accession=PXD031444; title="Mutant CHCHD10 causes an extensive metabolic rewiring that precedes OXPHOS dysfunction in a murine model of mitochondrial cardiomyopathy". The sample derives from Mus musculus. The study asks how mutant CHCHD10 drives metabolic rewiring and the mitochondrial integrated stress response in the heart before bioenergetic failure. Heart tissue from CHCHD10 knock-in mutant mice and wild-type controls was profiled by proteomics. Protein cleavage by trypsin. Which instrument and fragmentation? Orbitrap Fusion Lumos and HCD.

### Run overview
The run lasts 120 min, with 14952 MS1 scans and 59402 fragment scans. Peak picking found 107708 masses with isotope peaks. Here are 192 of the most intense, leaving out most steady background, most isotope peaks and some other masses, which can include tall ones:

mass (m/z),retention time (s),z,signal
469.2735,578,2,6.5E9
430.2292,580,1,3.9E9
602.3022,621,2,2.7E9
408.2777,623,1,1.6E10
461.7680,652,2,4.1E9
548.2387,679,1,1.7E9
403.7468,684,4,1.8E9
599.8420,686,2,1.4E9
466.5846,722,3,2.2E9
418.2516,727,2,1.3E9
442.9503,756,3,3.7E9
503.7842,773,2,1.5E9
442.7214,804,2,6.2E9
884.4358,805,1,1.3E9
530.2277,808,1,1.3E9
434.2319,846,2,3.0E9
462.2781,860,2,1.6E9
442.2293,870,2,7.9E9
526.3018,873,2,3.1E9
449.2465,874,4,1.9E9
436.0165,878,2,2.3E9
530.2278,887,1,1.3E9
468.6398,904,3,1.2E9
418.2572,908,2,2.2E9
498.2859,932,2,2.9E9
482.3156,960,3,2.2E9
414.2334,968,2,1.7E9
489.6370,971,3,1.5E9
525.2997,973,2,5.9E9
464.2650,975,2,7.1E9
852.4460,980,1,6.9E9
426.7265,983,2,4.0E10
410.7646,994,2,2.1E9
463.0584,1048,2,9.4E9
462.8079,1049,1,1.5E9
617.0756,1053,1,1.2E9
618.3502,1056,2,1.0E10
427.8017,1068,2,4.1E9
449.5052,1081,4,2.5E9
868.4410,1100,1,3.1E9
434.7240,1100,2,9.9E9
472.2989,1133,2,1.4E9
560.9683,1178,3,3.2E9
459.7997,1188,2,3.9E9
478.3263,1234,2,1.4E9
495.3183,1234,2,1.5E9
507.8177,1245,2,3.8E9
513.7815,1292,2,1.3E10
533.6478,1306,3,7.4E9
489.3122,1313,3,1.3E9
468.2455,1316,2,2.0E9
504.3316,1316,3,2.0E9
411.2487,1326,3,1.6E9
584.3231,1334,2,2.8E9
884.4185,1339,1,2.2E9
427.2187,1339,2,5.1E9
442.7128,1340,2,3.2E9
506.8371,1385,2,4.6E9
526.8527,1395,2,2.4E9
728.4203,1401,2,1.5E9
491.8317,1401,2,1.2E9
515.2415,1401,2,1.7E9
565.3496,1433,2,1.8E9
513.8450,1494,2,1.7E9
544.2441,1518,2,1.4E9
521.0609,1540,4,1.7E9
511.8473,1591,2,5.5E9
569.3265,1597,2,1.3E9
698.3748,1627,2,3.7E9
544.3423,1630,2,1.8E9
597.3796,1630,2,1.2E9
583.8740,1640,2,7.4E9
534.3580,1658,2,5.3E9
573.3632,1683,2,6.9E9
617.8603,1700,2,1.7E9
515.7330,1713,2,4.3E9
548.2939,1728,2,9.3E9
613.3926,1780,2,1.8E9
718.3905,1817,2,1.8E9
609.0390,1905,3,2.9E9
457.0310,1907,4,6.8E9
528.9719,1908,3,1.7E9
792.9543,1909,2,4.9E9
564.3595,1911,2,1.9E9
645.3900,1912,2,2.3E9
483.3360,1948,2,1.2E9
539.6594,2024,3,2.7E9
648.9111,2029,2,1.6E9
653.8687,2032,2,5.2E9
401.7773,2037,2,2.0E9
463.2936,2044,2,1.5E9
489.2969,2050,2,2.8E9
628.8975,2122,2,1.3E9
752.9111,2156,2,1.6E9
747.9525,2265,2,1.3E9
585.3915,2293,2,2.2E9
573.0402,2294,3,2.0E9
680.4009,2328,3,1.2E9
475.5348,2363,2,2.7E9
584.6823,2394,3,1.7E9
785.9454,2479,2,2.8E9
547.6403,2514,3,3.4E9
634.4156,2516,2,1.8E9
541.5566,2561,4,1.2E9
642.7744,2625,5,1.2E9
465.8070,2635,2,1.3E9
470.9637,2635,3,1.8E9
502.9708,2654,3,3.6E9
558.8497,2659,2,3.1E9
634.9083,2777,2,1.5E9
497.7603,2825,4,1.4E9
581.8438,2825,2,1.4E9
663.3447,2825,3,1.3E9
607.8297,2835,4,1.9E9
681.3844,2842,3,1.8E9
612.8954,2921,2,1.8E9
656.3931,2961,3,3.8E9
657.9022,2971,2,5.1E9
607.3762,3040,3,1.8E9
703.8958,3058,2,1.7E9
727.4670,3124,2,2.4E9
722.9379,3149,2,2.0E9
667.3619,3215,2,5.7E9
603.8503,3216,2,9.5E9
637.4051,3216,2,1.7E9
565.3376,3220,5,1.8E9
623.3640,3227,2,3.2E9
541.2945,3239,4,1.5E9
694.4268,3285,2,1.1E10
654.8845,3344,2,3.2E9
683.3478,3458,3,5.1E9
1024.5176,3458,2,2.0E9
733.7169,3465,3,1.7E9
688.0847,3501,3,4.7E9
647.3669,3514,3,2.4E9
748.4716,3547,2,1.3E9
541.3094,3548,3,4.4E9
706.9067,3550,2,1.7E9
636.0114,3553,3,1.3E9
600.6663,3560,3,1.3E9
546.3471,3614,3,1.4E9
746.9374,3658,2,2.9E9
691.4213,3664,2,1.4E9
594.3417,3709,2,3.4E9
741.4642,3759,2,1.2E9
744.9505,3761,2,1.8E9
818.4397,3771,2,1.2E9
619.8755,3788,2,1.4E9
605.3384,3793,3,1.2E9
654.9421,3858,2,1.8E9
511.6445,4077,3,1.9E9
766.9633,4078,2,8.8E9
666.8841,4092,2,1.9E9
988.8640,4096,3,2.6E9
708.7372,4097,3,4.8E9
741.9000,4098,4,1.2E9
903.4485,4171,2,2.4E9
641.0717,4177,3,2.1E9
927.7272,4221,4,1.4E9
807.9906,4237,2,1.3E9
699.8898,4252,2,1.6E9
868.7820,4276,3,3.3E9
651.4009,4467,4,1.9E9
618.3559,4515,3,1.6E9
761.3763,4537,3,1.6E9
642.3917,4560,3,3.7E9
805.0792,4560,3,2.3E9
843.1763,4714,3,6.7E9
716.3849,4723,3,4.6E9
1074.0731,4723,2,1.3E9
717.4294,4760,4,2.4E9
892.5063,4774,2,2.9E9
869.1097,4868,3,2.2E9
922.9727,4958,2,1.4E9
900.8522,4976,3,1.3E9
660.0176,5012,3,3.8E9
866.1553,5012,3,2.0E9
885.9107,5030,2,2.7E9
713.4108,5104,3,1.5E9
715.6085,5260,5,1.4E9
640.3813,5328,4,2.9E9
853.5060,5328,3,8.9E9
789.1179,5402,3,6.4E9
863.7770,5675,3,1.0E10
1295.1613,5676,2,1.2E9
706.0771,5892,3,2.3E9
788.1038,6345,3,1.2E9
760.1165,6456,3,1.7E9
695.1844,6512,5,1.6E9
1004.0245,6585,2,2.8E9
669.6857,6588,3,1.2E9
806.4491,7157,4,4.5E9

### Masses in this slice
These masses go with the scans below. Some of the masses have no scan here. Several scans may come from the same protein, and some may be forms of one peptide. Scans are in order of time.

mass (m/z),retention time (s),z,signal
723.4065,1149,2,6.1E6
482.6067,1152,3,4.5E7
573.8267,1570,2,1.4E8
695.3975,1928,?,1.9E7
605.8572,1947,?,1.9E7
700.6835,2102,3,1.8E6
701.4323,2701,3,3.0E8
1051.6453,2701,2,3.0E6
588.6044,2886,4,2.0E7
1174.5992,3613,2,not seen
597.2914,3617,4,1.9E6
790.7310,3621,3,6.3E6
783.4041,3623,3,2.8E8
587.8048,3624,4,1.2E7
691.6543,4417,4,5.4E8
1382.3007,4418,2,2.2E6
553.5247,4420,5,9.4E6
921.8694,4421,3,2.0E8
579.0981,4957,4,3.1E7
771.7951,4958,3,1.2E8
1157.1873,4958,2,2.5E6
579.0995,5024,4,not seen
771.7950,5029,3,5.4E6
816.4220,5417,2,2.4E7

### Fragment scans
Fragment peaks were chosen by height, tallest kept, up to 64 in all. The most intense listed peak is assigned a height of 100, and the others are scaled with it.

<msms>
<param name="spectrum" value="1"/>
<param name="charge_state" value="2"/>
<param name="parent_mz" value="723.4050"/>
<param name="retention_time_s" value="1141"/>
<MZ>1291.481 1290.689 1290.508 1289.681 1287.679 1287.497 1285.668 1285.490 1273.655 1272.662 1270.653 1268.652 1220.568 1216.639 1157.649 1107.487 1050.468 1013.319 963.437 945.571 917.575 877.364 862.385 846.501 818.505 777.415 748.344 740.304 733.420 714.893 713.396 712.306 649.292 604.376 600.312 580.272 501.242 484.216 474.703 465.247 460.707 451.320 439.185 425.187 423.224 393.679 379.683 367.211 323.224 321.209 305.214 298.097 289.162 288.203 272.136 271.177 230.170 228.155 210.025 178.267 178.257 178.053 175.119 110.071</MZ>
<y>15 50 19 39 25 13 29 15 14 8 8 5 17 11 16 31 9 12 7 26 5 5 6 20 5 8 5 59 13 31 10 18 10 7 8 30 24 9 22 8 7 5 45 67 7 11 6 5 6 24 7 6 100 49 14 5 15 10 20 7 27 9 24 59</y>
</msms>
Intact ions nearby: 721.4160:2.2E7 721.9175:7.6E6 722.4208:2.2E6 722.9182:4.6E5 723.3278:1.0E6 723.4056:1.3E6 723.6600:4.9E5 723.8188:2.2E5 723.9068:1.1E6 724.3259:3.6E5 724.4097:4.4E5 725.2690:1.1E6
Best hit: NGK[TMTpro]ELVPDNR
Reliability: 99%
Fragment assignments: y1 = 175.119, y2-NH3 = 272.136, y2 = 289.162, whole tag = 305.214, y4-NH3 = 484.216, y4 = 501.242, y5 = 600.312, b3 = 604.376, y6 = 713.396, prec-NH3++ = 714.893, b4 = 733.420, a5 = 818.505, b5 = 846.501, a6 = 917.575, b6 = 945.571, b8 = 1157.649

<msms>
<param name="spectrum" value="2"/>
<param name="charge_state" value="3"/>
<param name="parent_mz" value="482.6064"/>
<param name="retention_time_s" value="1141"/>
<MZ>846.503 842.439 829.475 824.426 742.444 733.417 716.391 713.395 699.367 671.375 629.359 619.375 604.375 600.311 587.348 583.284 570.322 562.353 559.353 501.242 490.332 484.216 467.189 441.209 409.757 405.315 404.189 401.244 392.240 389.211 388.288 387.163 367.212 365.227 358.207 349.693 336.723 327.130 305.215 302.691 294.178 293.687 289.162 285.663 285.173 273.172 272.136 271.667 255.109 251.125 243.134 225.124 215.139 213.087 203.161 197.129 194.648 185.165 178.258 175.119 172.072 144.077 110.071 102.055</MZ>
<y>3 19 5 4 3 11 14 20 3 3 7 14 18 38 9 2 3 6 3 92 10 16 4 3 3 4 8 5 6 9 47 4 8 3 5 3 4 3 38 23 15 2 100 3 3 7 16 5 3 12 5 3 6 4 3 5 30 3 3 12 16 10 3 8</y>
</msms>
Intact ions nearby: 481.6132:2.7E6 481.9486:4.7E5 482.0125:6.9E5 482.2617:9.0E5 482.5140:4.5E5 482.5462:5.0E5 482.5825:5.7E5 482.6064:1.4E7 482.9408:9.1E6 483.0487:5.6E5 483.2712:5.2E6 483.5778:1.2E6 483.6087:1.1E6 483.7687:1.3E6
Same neutral mass as scan 1, at another charge and at about the same time. Recurring here: that scan's b3, b4, b5, y1, y2, y4, y5 and y6.
Best hit: NGK[TMTpro]ELVPDNR
Reliability: 99%
Fragment assignments: imm. E = 102.055, a2 = 144.077, b2 = 172.072, y1 = 175.119, internal-VP = 197.129, internal-PD = 213.087, internal-EL-CO = 215.139, internal-EL-H2O = 225.124, internal-EL = 243.134, y4++ = 251.125, y2-NH3 = 272.136, y2 = 289.162, b3-H2O++ = 293.687, b3-NH3++ = 294.178, b3++ = 302.691, whole tag = 305.215, internal-PDN = 327.130, b4-H2O++ = 358.207, b4++ = 367.212, y3-NH3 = 387.163, y3 = 404.189, y4-NH3 = 484.216, internal-GK[TMTpro] = 490.332, y4 = 501.242, internal-K[TMTpro]E = 562.353, b8-H2O++ = 570.322, y5-NH3 = 583.284, b3-NH3 = 587.348, y5 = 600.311, b3 = 604.375, internal-GK[TMTpro]E = 619.375, y8-NH3++ = 629.359, y6 = 713.395, b4-NH3 = 716.391, b4 = 733.417, y7-H2O = 824.426, b5-NH3 = 829.475, y7 = 842.439, b5 = 846.503

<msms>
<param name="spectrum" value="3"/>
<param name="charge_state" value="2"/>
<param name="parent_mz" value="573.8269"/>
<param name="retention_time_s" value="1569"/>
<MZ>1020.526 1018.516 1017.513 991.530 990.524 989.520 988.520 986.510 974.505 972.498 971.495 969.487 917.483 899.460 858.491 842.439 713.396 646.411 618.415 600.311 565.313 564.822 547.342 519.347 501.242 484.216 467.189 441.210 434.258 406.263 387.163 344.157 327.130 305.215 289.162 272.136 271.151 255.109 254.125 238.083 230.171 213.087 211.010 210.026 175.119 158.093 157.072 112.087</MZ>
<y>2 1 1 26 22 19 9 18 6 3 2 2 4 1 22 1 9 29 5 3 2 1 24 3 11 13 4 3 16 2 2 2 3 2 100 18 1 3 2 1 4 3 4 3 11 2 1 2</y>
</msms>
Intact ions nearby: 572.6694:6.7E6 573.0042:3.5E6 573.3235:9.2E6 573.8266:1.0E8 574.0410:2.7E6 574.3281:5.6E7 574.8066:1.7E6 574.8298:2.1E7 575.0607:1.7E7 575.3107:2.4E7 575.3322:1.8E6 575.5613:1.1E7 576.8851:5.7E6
Relative to scan 1, this peptide measures about 299.16 Da lighter. Shared peaks include scan 1's y1, y2, y4, y5 and y6. Moved by the same mass: scan 1's b4 to 434.258 (b1 here), b5 to 547.342 (b2 here), b6 to 646.411 (b3 here), b8 to 858.491 (b5 here).
Best hit: [TMTpro]-ELVPDNR
Reliability: 99%
Fragment assignments: imm. R-NH3 = 112.087, y1-NH3 = 158.093, y1 = 175.119, internal-PD = 213.087, y2-H2O = 271.151, y2-NH3 = 272.136, y2 = 289.162, whole tag = 305.215, internal-PDN = 327.130, y3-NH3 = 387.163, a1 = 406.263, b1 = 434.258, y4-NH3 = 484.216, y4 = 501.242, a2 = 519.347, b2 = 547.342, prec-H2O++ = 564.822, prec-NH3++ = 565.313, y5 = 600.311, a3 = 618.415, b3 = 646.411, y6 = 713.396, b5 = 858.491

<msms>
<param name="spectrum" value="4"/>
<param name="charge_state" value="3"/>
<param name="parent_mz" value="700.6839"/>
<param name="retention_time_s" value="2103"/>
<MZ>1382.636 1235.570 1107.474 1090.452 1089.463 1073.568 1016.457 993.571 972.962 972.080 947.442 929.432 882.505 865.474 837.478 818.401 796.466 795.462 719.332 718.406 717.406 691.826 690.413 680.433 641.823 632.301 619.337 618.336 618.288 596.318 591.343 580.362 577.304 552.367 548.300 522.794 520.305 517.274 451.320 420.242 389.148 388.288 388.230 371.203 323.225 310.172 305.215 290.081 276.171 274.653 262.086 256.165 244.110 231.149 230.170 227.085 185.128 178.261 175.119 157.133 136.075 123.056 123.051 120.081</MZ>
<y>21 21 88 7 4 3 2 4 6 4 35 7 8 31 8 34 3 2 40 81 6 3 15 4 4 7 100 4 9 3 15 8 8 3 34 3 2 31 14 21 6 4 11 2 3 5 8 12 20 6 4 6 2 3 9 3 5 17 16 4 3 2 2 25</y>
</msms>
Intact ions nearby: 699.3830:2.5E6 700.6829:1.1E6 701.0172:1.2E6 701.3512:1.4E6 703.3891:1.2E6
Best hit: DQAVFK[TMTpro]C[Carbamidomethyl]EVSDENVR
Reliability: 99%
Fragment assignments: imm. F = 120.081, y1 = 175.119, whole tag = 305.215, y3-NH3 = 371.203, y3 = 388.230, internal-C[Carbamidomethyl]EV = 389.148, y4 = 517.274, b7++ = 577.304, y5 = 632.301, b8++ = 641.823, y6 = 719.332, y7 = 818.401, y8-H2O = 929.432, y8 = 947.442, b6 = 993.571, y9-H2O = 1089.463, y9-NH3 = 1090.452, y9 = 1107.474

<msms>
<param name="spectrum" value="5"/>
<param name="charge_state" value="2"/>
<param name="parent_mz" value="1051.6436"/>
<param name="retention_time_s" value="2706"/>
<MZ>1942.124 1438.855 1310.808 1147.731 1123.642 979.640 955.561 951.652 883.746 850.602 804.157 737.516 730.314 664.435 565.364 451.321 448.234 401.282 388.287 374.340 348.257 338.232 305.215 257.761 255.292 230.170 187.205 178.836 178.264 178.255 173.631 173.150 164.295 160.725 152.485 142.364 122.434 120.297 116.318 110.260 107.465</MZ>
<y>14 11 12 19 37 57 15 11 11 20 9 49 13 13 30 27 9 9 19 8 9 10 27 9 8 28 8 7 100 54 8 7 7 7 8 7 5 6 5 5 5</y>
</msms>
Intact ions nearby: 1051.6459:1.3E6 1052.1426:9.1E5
Best hit: [TMTpro]-K[TMTpro]LEPAYQVNK[TMTpro]
Reliability: 99%
Fragment assignments: whole tag = 305.215, y1 = 451.321, y2 = 565.364, y3 = 664.435, b1 = 737.516, b2 = 850.602, a3 = 951.652, y5 = 955.561, b3 = 979.640, y7 = 1123.642, b5 = 1147.731, b6 = 1310.808, b7 = 1438.855

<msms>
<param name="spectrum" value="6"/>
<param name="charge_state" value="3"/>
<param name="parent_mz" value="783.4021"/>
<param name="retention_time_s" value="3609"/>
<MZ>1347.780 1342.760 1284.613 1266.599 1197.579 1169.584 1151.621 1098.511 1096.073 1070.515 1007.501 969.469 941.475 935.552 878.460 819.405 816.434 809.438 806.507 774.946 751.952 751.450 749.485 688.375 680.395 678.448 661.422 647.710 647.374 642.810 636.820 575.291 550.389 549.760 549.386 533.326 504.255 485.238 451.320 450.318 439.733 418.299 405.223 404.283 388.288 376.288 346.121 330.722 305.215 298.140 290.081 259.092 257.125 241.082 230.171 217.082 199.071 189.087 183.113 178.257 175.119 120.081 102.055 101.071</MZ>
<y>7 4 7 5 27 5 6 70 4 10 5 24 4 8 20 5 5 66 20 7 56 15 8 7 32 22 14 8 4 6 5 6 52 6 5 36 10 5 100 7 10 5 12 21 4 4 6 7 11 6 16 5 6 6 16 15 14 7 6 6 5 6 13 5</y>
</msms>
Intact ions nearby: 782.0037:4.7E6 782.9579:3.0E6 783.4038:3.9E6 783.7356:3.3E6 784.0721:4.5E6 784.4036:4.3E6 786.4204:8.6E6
Best hit: [TMTpro]-VEFEC[Carbamidomethyl]EVSEEGAQVK[TMTpro]
Reliability: 99%
Fragment assignments: imm. Q = 101.071, imm. E = 102.055, imm. F = 120.081, internal-SE-CO = 189.087, internal-SE-H2O = 199.071, internal-SE = 217.082, internal-EE-H2O = 241.082, internal-GAQ = 257.125, internal-EE = 259.092, internal-EC[Carbamidomethyl] = 290.081, whole tag = 305.215, a1 = 376.288, b1 = 404.283, y1 = 451.320, b2 = 533.326, y2 = 550.389, y3-NH3 = 661.422, y3 = 678.448, b3 = 680.395, y4 = 749.485, y5 = 806.507, b4 = 809.438, y6 = 935.552, a5 = 941.475, b5 = 969.469, a6 = 1070.515, b6 = 1098.511, y8 = 1151.621, a7 = 1169.584, b7 = 1197.579, b8-H2O = 1266.599, b8 = 1284.613

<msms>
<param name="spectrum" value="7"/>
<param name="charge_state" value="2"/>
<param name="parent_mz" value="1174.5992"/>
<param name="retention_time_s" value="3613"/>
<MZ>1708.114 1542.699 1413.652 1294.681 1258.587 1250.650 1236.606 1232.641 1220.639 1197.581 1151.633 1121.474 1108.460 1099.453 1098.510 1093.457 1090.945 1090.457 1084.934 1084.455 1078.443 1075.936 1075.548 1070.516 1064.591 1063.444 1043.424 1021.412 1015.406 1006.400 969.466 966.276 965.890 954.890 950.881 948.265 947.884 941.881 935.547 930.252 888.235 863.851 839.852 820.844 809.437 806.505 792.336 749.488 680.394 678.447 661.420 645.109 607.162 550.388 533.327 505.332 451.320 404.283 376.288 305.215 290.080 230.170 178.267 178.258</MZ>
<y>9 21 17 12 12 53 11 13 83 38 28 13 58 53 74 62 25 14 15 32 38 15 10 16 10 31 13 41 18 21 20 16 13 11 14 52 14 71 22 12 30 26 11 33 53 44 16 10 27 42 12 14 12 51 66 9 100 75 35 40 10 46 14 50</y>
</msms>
Same neutral mass as scan 6, in a different charge state and at about the same time. The peaks in common include that scan's b7, y1, y2, y3, y4, y5, y6 and y8.
Best hit: [TMTpro]-VEFEC[Carbamidomethyl]EVSEEGAQVK[TMTpro]
Reliability: 99%
Fragment assignments: whole tag = 305.215, a1 = 376.288, b1 = 404.283, y1 = 451.320, a2 = 505.332, b2 = 533.327, y2 = 550.388, y3-NH3 = 661.420, y3 = 678.447, b3 = 680.394, y4 = 749.488, y5 = 806.505, b4 = 809.437, y6 = 935.547, b5 = 969.466, y7 = 1064.591, a6 = 1070.516, b6 = 1098.510, y8 = 1151.633, b7 = 1197.581, b9 = 1413.652, b10 = 1542.699

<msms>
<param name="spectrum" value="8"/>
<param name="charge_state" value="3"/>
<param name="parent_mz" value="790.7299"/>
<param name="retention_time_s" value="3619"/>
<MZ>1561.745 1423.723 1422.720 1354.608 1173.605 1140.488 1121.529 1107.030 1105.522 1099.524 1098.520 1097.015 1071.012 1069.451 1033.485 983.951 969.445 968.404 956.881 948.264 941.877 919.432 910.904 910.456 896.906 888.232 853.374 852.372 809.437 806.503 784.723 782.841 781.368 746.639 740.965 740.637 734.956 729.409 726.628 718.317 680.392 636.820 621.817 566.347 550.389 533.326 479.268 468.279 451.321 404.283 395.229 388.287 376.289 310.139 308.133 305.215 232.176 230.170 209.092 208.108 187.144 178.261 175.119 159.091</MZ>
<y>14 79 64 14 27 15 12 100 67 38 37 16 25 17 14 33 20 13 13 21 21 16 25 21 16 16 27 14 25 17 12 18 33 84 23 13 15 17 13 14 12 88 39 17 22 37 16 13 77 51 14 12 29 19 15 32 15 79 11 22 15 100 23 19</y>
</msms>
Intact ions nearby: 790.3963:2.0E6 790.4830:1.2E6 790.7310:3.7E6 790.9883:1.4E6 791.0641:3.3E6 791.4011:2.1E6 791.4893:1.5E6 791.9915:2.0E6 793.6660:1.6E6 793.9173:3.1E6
Against scan 6, the neutral mass is about 21.98 Da heavier. Shared peaks include scan 6's b1, b2, b3, b4, b6, y1, y2 and y5. Shifted by that mass: that scan's y8 to 1173.605.
Best hit: [TMTpro]-VEFEC[Carbamidomethyl]EVSEEGAQVK[TMTpro] and a sodium ion in place of a proton (+21.982 Da), position not fixed by the fragments
Reliability: 90%
Fragment assignments: whole tag = 305.215, a1 = 376.289, b1 = 404.283, y1 = 451.321, y6++ = 468.279, b2 = 533.326, y2 = 550.389, b3 = 680.392, prec-H2O+++ = 784.723, y5 = 806.503, b4 = 809.437, y13++ = 919.432, y14++ = 983.951, b6 = 1098.520, b6 isotope = 1099.524, y8 = 1173.605, y11 = 1561.745

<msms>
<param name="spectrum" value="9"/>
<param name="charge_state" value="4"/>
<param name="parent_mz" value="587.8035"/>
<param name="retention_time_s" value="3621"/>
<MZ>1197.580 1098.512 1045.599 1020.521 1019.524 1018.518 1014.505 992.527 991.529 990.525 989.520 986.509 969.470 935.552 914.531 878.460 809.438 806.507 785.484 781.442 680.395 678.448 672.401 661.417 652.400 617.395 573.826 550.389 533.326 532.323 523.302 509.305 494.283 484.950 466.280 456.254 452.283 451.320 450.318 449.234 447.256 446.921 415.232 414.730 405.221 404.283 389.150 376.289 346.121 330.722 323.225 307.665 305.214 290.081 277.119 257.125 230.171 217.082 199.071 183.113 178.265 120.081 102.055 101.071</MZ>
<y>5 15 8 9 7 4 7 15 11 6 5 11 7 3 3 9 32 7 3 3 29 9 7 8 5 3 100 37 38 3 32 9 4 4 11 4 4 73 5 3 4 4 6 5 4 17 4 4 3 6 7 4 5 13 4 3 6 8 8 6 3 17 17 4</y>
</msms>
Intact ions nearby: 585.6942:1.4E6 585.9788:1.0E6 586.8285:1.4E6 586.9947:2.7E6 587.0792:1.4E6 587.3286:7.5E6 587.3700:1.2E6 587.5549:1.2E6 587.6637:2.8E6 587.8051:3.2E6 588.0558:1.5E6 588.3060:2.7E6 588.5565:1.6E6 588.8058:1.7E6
The same neutral mass as scan 6, in a different charge state and at about the same time. The peaks in common include that scan's b5, b6, b7, y1, y2, y3, y5 and y6.
Best hit: [TMTpro]-VEFEC[Carbamidomethyl]EVSEEGAQVK[TMTpro]
Reliability: 99%
Fragment assignments: imm. Q = 101.071, imm. E = 102.055, imm. F = 120.081, internal-SE-H2O = 199.071, internal-SE = 217.082, internal-GAQ = 257.125, internal-EF = 277.119, internal-EC[Carbamidomethyl] = 290.081, whole tag = 305.214, a1 = 376.289, internal-C[Carbamidomethyl]EV = 389.150, b1 = 404.283, y1 = 451.320, b2 = 533.326, y2 = 550.389, a3 = 652.400, y3-NH3 = 661.417, y3 = 678.448, b3 = 680.395, a4 = 781.442, y5 = 806.507, b4 = 809.438, y6 = 935.552, b5 = 969.470, b6 = 1098.512, b7 = 1197.580

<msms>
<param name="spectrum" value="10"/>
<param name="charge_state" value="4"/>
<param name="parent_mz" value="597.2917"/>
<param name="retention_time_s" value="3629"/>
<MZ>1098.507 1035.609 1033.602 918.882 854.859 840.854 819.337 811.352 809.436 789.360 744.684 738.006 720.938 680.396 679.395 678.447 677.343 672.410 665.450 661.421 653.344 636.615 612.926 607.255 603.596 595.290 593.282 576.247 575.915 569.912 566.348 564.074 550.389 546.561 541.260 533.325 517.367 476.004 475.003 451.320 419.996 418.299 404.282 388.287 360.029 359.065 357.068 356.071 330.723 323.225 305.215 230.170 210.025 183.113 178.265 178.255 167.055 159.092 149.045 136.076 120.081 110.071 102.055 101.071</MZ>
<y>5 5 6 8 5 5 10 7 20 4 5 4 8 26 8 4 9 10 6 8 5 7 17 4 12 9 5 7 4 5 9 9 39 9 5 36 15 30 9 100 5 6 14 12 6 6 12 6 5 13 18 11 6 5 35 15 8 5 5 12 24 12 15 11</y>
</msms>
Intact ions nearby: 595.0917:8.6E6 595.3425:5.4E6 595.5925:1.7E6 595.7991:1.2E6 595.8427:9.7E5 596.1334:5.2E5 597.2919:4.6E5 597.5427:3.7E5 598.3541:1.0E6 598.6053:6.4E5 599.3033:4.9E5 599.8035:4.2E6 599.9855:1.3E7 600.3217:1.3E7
Against scan 9, the neutral mass is about 37.95 Da heavier. The peaks in common include that scan's b1, b2, b3, b4, b6, y1, y2 and y3.
Best hit: [TMTpro]-VEFEC[Carbamidomethyl]EVSEEGAQVK[TMTpro] with a calcium ion in place of two protons (+37.947 Da) (unlocalised)
Reliability: 90%
Fragment assignments: imm. Q = 101.071, imm. E = 102.055, imm. F = 120.081, whole tag = 305.215, b1 = 404.282, y1 = 451.320, b2 = 533.325, y2 = 550.389, y8++ = 595.290, y3-NH3 = 661.421, y3 = 678.447, b3 = 680.396, y11++ = 789.360, b4 = 809.436, b6 = 1098.507

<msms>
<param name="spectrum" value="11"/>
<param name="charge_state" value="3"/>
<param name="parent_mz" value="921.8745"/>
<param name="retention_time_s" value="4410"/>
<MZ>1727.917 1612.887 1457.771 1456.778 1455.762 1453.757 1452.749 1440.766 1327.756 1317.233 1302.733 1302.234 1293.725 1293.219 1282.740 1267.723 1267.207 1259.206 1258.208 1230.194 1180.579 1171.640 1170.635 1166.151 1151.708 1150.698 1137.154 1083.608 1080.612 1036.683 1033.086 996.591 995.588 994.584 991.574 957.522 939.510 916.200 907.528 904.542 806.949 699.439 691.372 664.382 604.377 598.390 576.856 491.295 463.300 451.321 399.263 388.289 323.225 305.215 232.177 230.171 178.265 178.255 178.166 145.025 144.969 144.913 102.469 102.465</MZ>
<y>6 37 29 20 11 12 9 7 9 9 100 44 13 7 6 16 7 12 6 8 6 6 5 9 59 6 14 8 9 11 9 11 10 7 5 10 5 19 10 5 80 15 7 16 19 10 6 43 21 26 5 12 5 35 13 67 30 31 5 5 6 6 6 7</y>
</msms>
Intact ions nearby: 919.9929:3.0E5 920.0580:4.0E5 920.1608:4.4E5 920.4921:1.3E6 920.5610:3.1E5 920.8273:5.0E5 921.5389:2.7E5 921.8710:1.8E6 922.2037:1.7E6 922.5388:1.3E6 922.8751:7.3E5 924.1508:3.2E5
Best hit: [TMTpro]-WLK[TMTpro]DGVELTREETFK[TMTpro]
Reliability: 90%
Fragment assignments: whole tag = 305.215, y1 = 451.321, a1 = 463.300, b1 = 491.295, y2 = 598.390, b2 = 604.377, y8++ = 664.382, y3 = 699.439, y11++ = 806.949, prec-NH3+++ = 916.200, y5-H2O = 939.510, y5 = 957.522, b12++ = 1033.086, b3 = 1036.683, y13++ = 1080.612, b13++ = 1083.608, y14++ = 1137.154, b4 = 1151.708, y8 = 1327.756, y11 = 1612.887, y12 = 1727.917

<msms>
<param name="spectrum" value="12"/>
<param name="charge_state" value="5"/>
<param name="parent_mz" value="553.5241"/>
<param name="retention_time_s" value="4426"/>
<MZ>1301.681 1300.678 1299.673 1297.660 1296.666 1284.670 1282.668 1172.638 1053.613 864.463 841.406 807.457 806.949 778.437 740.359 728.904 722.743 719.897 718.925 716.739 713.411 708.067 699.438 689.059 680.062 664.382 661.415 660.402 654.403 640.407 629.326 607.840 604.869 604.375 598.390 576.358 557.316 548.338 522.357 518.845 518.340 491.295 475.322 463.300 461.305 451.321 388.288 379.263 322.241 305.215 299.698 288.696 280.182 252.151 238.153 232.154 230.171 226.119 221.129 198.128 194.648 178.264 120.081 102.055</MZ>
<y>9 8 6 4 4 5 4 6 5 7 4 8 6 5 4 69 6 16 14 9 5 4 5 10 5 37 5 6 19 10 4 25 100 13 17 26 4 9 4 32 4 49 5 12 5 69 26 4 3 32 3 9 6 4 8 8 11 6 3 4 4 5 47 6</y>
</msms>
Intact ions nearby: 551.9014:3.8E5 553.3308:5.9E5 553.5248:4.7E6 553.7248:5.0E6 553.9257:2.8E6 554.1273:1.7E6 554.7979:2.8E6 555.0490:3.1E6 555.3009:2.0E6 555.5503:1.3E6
Same neutral mass as scan 11, at another charge and at about the same time. Recurring here: that scan's b1, b2, y1, y2, y3, y8++ and y11++.
Best hit: [TMTpro]-WLK[TMTpro]DGVELTREETFK[TMTpro]
Reliability: 99%
Fragment assignments: imm. E = 102.055, imm. F = 120.081, y2++ = 299.698, whole tag = 305.215, y1 = 451.321, a1 = 463.300, b1 = 491.295, b3++ = 518.845, internal-K[TMTpro]D = 548.338, y6++ = 557.316, b4++ = 576.358, y2 = 598.390, b2 = 604.375, b5++ = 604.869, y7++ = 607.840, b6++ = 654.403, y8++ = 664.382, b12+++ = 689.059, y3 = 699.438, b7++ = 718.925, y9-H2O++ = 719.897, b13+++ = 722.743, y9++ = 728.904, y10++ = 778.437, y11++ = 806.949, y11++ isotope = 807.457, y12++ = 864.463

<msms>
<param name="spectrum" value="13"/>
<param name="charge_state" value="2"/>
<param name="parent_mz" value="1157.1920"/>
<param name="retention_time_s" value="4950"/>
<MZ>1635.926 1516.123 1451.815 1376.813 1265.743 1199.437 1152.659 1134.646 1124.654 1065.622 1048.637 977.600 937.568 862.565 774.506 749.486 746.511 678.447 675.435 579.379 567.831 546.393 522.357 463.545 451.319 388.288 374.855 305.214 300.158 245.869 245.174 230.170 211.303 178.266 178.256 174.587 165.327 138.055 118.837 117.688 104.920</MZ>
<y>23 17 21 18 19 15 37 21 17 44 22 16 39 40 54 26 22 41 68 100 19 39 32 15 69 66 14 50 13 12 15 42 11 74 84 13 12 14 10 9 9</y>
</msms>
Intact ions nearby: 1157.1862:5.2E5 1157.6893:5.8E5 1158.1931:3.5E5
Best hit: K[TMTpro]LEVYQSIADLAVGAK[TMTpro]
Reliability: 99%
Fragment assignments: internal-IAD = 300.158, whole tag = 305.214, y1 = 451.319, y2 = 522.357, b2 = 546.393, y3 = 579.379, b3 = 675.435, y4 = 678.447, a4 = 746.511, y5 = 749.486, b4 = 774.506, y6 = 862.565, b5 = 937.568, y7 = 977.600, y8 = 1048.637, b6 = 1065.622, b7-H2O = 1134.646, b7 = 1152.659, b8 = 1265.743, y11 = 1376.813, b10 = 1451.815, b12 = 1635.926

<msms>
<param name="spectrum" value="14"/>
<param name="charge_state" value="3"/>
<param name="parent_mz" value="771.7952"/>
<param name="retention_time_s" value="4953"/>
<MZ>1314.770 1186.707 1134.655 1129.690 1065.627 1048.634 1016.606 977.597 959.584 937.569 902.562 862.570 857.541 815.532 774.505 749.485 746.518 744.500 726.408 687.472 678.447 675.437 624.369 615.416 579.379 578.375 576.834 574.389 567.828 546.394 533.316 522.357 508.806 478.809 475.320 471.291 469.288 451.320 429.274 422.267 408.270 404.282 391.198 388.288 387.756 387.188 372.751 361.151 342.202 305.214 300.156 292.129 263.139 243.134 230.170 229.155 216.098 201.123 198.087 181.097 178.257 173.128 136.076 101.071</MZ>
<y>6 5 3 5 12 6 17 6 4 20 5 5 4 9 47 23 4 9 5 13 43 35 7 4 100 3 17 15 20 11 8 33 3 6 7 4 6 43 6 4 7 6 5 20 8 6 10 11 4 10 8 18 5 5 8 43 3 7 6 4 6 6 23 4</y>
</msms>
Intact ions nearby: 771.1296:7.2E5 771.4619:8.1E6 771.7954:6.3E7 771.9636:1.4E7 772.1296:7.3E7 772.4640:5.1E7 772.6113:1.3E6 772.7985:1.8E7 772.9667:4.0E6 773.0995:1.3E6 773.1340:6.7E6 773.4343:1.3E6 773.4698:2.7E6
Same neutral mass as scan 13, in a different charge state and at about the same time. Shared peaks include scan 13's y1, y2, y3, y4, y5, y6, y7 and y8.
Best hit: K[TMTpro]LEVYQSIADLAVGAK[TMTpro]
Reliability: 95%
Not ruled out: [TMTpro]-KLEVYQSIADLAVGAK[TMTpro] (5%)
These differ only in where the modification sits.
Fragment assignments under the best match: imm. Q = 101.071, imm. Y = 136.076, internal-SI-CO = 173.128, internal-QS-H2O = 198.087, internal-SI = 201.123, internal-QS = 216.098, internal-LE = 243.134, internal-VY = 263.139, internal-YQ = 292.129, internal-IAD = 300.156, whole tag = 305.214, internal-LEV = 342.202, internal-SIAD = 387.188, b4++ = 387.756, internal-VYQ = 391.198, y1 = 451.320, b5++ = 469.288, y2 = 522.357, b6++ = 533.316, b2 = 546.394, b7-H2O++ = 567.828, b7++ = 576.834, y3 = 579.379, b8-H2O++ = 624.369, b3 = 675.437, y4 = 678.447, b10++ = 726.408, y5 = 749.485, b4 = 774.505, y6 = 862.570, b5 = 937.569, y7-H2O = 959.584, y7 = 977.597, y8 = 1048.634, b6 = 1065.627, b7-H2O = 1134.655

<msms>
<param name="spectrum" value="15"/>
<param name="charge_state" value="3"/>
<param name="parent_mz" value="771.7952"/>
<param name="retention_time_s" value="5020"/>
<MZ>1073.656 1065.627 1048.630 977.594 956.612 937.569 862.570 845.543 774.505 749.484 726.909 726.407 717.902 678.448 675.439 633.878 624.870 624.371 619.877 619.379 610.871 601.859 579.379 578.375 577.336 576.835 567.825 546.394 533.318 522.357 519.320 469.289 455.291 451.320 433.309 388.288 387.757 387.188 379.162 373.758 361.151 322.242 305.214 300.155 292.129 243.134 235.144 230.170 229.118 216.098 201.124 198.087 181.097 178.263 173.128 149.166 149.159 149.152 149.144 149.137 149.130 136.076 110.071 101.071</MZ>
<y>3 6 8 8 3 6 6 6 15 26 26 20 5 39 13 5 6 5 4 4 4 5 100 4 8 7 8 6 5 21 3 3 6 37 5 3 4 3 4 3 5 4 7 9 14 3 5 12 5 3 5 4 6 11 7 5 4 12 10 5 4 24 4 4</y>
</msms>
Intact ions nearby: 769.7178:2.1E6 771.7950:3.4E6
The same precursor as scan 14. Shared peaks include scan 14's y1, y2, y3, y4, y5, y6, y7 and y8.
Best hit: K[TMTpro]LEVYQSIADLAVGAK[TMTpro]
Reliability: 60%
Not ruled out: [TMTpro]-KLEVYQSIADLAVGAK[TMTpro] (35%)
These differ only in where the modification sits.
Fragment assignments under the best match: imm. Q = 101.071, imm. Y = 136.076, internal-SI-CO = 173.128, internal-QS-H2O = 198.087, internal-SI = 201.124, internal-QS = 216.098, internal-EV = 229.118, internal-LE = 243.134, internal-YQ = 292.129, internal-IAD = 300.155, whole tag = 305.214, internal-YQS-H2O = 361.151, internal-YQS = 379.162, internal-SIAD = 387.188, b4++ = 387.757, y1-H2O = 433.309, y1 = 451.320, b5++ = 469.289, y2 = 522.357, b6++ = 533.318, b2 = 546.394, b7-H2O++ = 567.825, b7++ = 576.835, b7++ isotope = 577.336, y3 = 579.379, b8-H2O++ = 624.371, b8-H2O++ isotope = 624.870, b3 = 675.439, y4 = 678.448, b10++ = 726.407, b10++ isotope = 726.909, y5 = 749.484, b4 = 774.505, y6-NH3 = 845.543, y6 = 862.570, b5 = 937.569, y7 = 977.594, y8 = 1048.630, b6 = 1065.627

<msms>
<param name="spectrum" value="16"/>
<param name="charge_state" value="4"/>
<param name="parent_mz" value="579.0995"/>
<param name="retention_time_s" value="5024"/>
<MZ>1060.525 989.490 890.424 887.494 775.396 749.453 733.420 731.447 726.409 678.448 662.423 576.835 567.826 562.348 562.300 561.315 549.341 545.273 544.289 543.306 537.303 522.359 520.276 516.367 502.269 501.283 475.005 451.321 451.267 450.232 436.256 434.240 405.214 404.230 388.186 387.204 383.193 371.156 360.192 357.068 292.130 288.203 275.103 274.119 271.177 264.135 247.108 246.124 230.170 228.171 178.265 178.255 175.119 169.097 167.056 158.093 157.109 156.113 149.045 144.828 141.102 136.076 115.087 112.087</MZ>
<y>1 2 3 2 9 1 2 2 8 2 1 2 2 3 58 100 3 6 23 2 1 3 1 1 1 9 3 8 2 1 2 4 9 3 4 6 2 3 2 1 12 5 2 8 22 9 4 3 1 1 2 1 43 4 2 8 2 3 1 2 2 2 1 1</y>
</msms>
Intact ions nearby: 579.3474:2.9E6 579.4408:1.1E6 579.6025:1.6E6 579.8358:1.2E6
Best hit: [TMTpro]-KLEVYQSIADLAVGAK[TMTpro]
Reliability: 45%
Not ruled out: K[TMTpro]LEVYQSIADLAVGAK[TMTpro] (5%)
These differ only in where the modification sits.
Fragment assignments under the best match: imm. Y = 136.076, y1 = 451.321, y2 = 522.359, y3-NH3 = 562.348, b7-H2O++ = 567.826, b7++ = 576.835, y4 = 678.448, b10++ = 726.409

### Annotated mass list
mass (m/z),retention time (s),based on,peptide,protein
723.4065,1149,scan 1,NGK[TMTpro]ELVPDNR,Mybpc3
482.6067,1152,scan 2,NGK[TMTpro]ELVPDNR,Mybpc3
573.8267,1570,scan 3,[TMTpro]-ELVPDNR,Mybpc3
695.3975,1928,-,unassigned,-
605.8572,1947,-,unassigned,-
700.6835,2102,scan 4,DQAVFK[TMTpro]C[Carbamidomethyl]EVSDENVR,Mybpc3
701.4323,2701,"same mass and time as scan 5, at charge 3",[TMTpro]-K[TMTpro]LEPAYQVNK[TMTpro],Mybpc3
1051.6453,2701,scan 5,[TMTpro]-K[TMTpro]LEPAYQVNK[TMTpro],Mybpc3
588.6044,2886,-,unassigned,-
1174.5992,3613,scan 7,[TMTpro]-VEFEC[Carbamidomethyl]EVSEEGAQVK[TMTpro],Mybpc3
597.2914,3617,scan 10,"[TMTpro]-VEFEC[Carbamidomethyl]EVSEEGAQVK[TMTpro], carrying a calcium ion in place of two protons (+37.947 Da) at an undetermined site",Mybpc3
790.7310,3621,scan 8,"[TMTpro]-VEFEC[Carbamidomethyl]EVSEEGAQVK[TMTpro] plus a sodium ion in place of a proton (+21.982 Da), site not determined",Mybpc3
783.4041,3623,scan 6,[TMTpro]-VEFEC[Carbamidomethyl]EVSEEGAQVK[TMTpro],Mybpc3
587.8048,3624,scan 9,[TMTpro]-VEFEC[Carbamidomethyl]EVSEEGAQVK[TMTpro],Mybpc3
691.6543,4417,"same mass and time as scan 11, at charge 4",[TMTpro]-WLK[TMTpro]DGVELTREETFK[TMTpro],Mybpc3
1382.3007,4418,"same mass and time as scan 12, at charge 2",[TMTpro]-WLK[TMTpro]DGVELTREETFK[TMTpro],Mybpc3
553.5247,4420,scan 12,[TMTpro]-WLK[TMTpro]DGVELTREETFK[TMTpro],Mybpc3
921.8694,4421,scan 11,[TMTpro]-WLK[TMTpro]DGVELTREETFK[TMTpro],Mybpc3
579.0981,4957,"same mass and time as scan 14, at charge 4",K[TMTpro]LEVYQSIADLAVGAK[TMTpro] (site uncertain),Mybpc3
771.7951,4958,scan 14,K[TMTpro]LEVYQSIADLAVGAK[TMTpro] (site uncertain),Mybpc3
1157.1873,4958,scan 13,K[TMTpro]LEVYQSIADLAVGAK[TMTpro],Mybpc3
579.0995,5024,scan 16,[TMTpro]-KLEVYQSIADLAVGAK[TMTpro] (only a guess),"Mybpc3, if the peptide is right"
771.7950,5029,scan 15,K[TMTpro]LEVYQSIADLAVGAK[TMTpro] (site uncertain),Mybpc3
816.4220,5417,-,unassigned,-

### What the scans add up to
- Scans 1, 2, 3, 4, 5, 6, 7, 8, 9, 10, 11, 12, 13, 14 and 15: 7 peptides of Myosin-binding protein C, cardiac-type (Mybpc3, O70468). These scans cover residues 364-373, 467-496, 540-570 and 576-585 of its 1270 residues. Scan 16 may belong here too.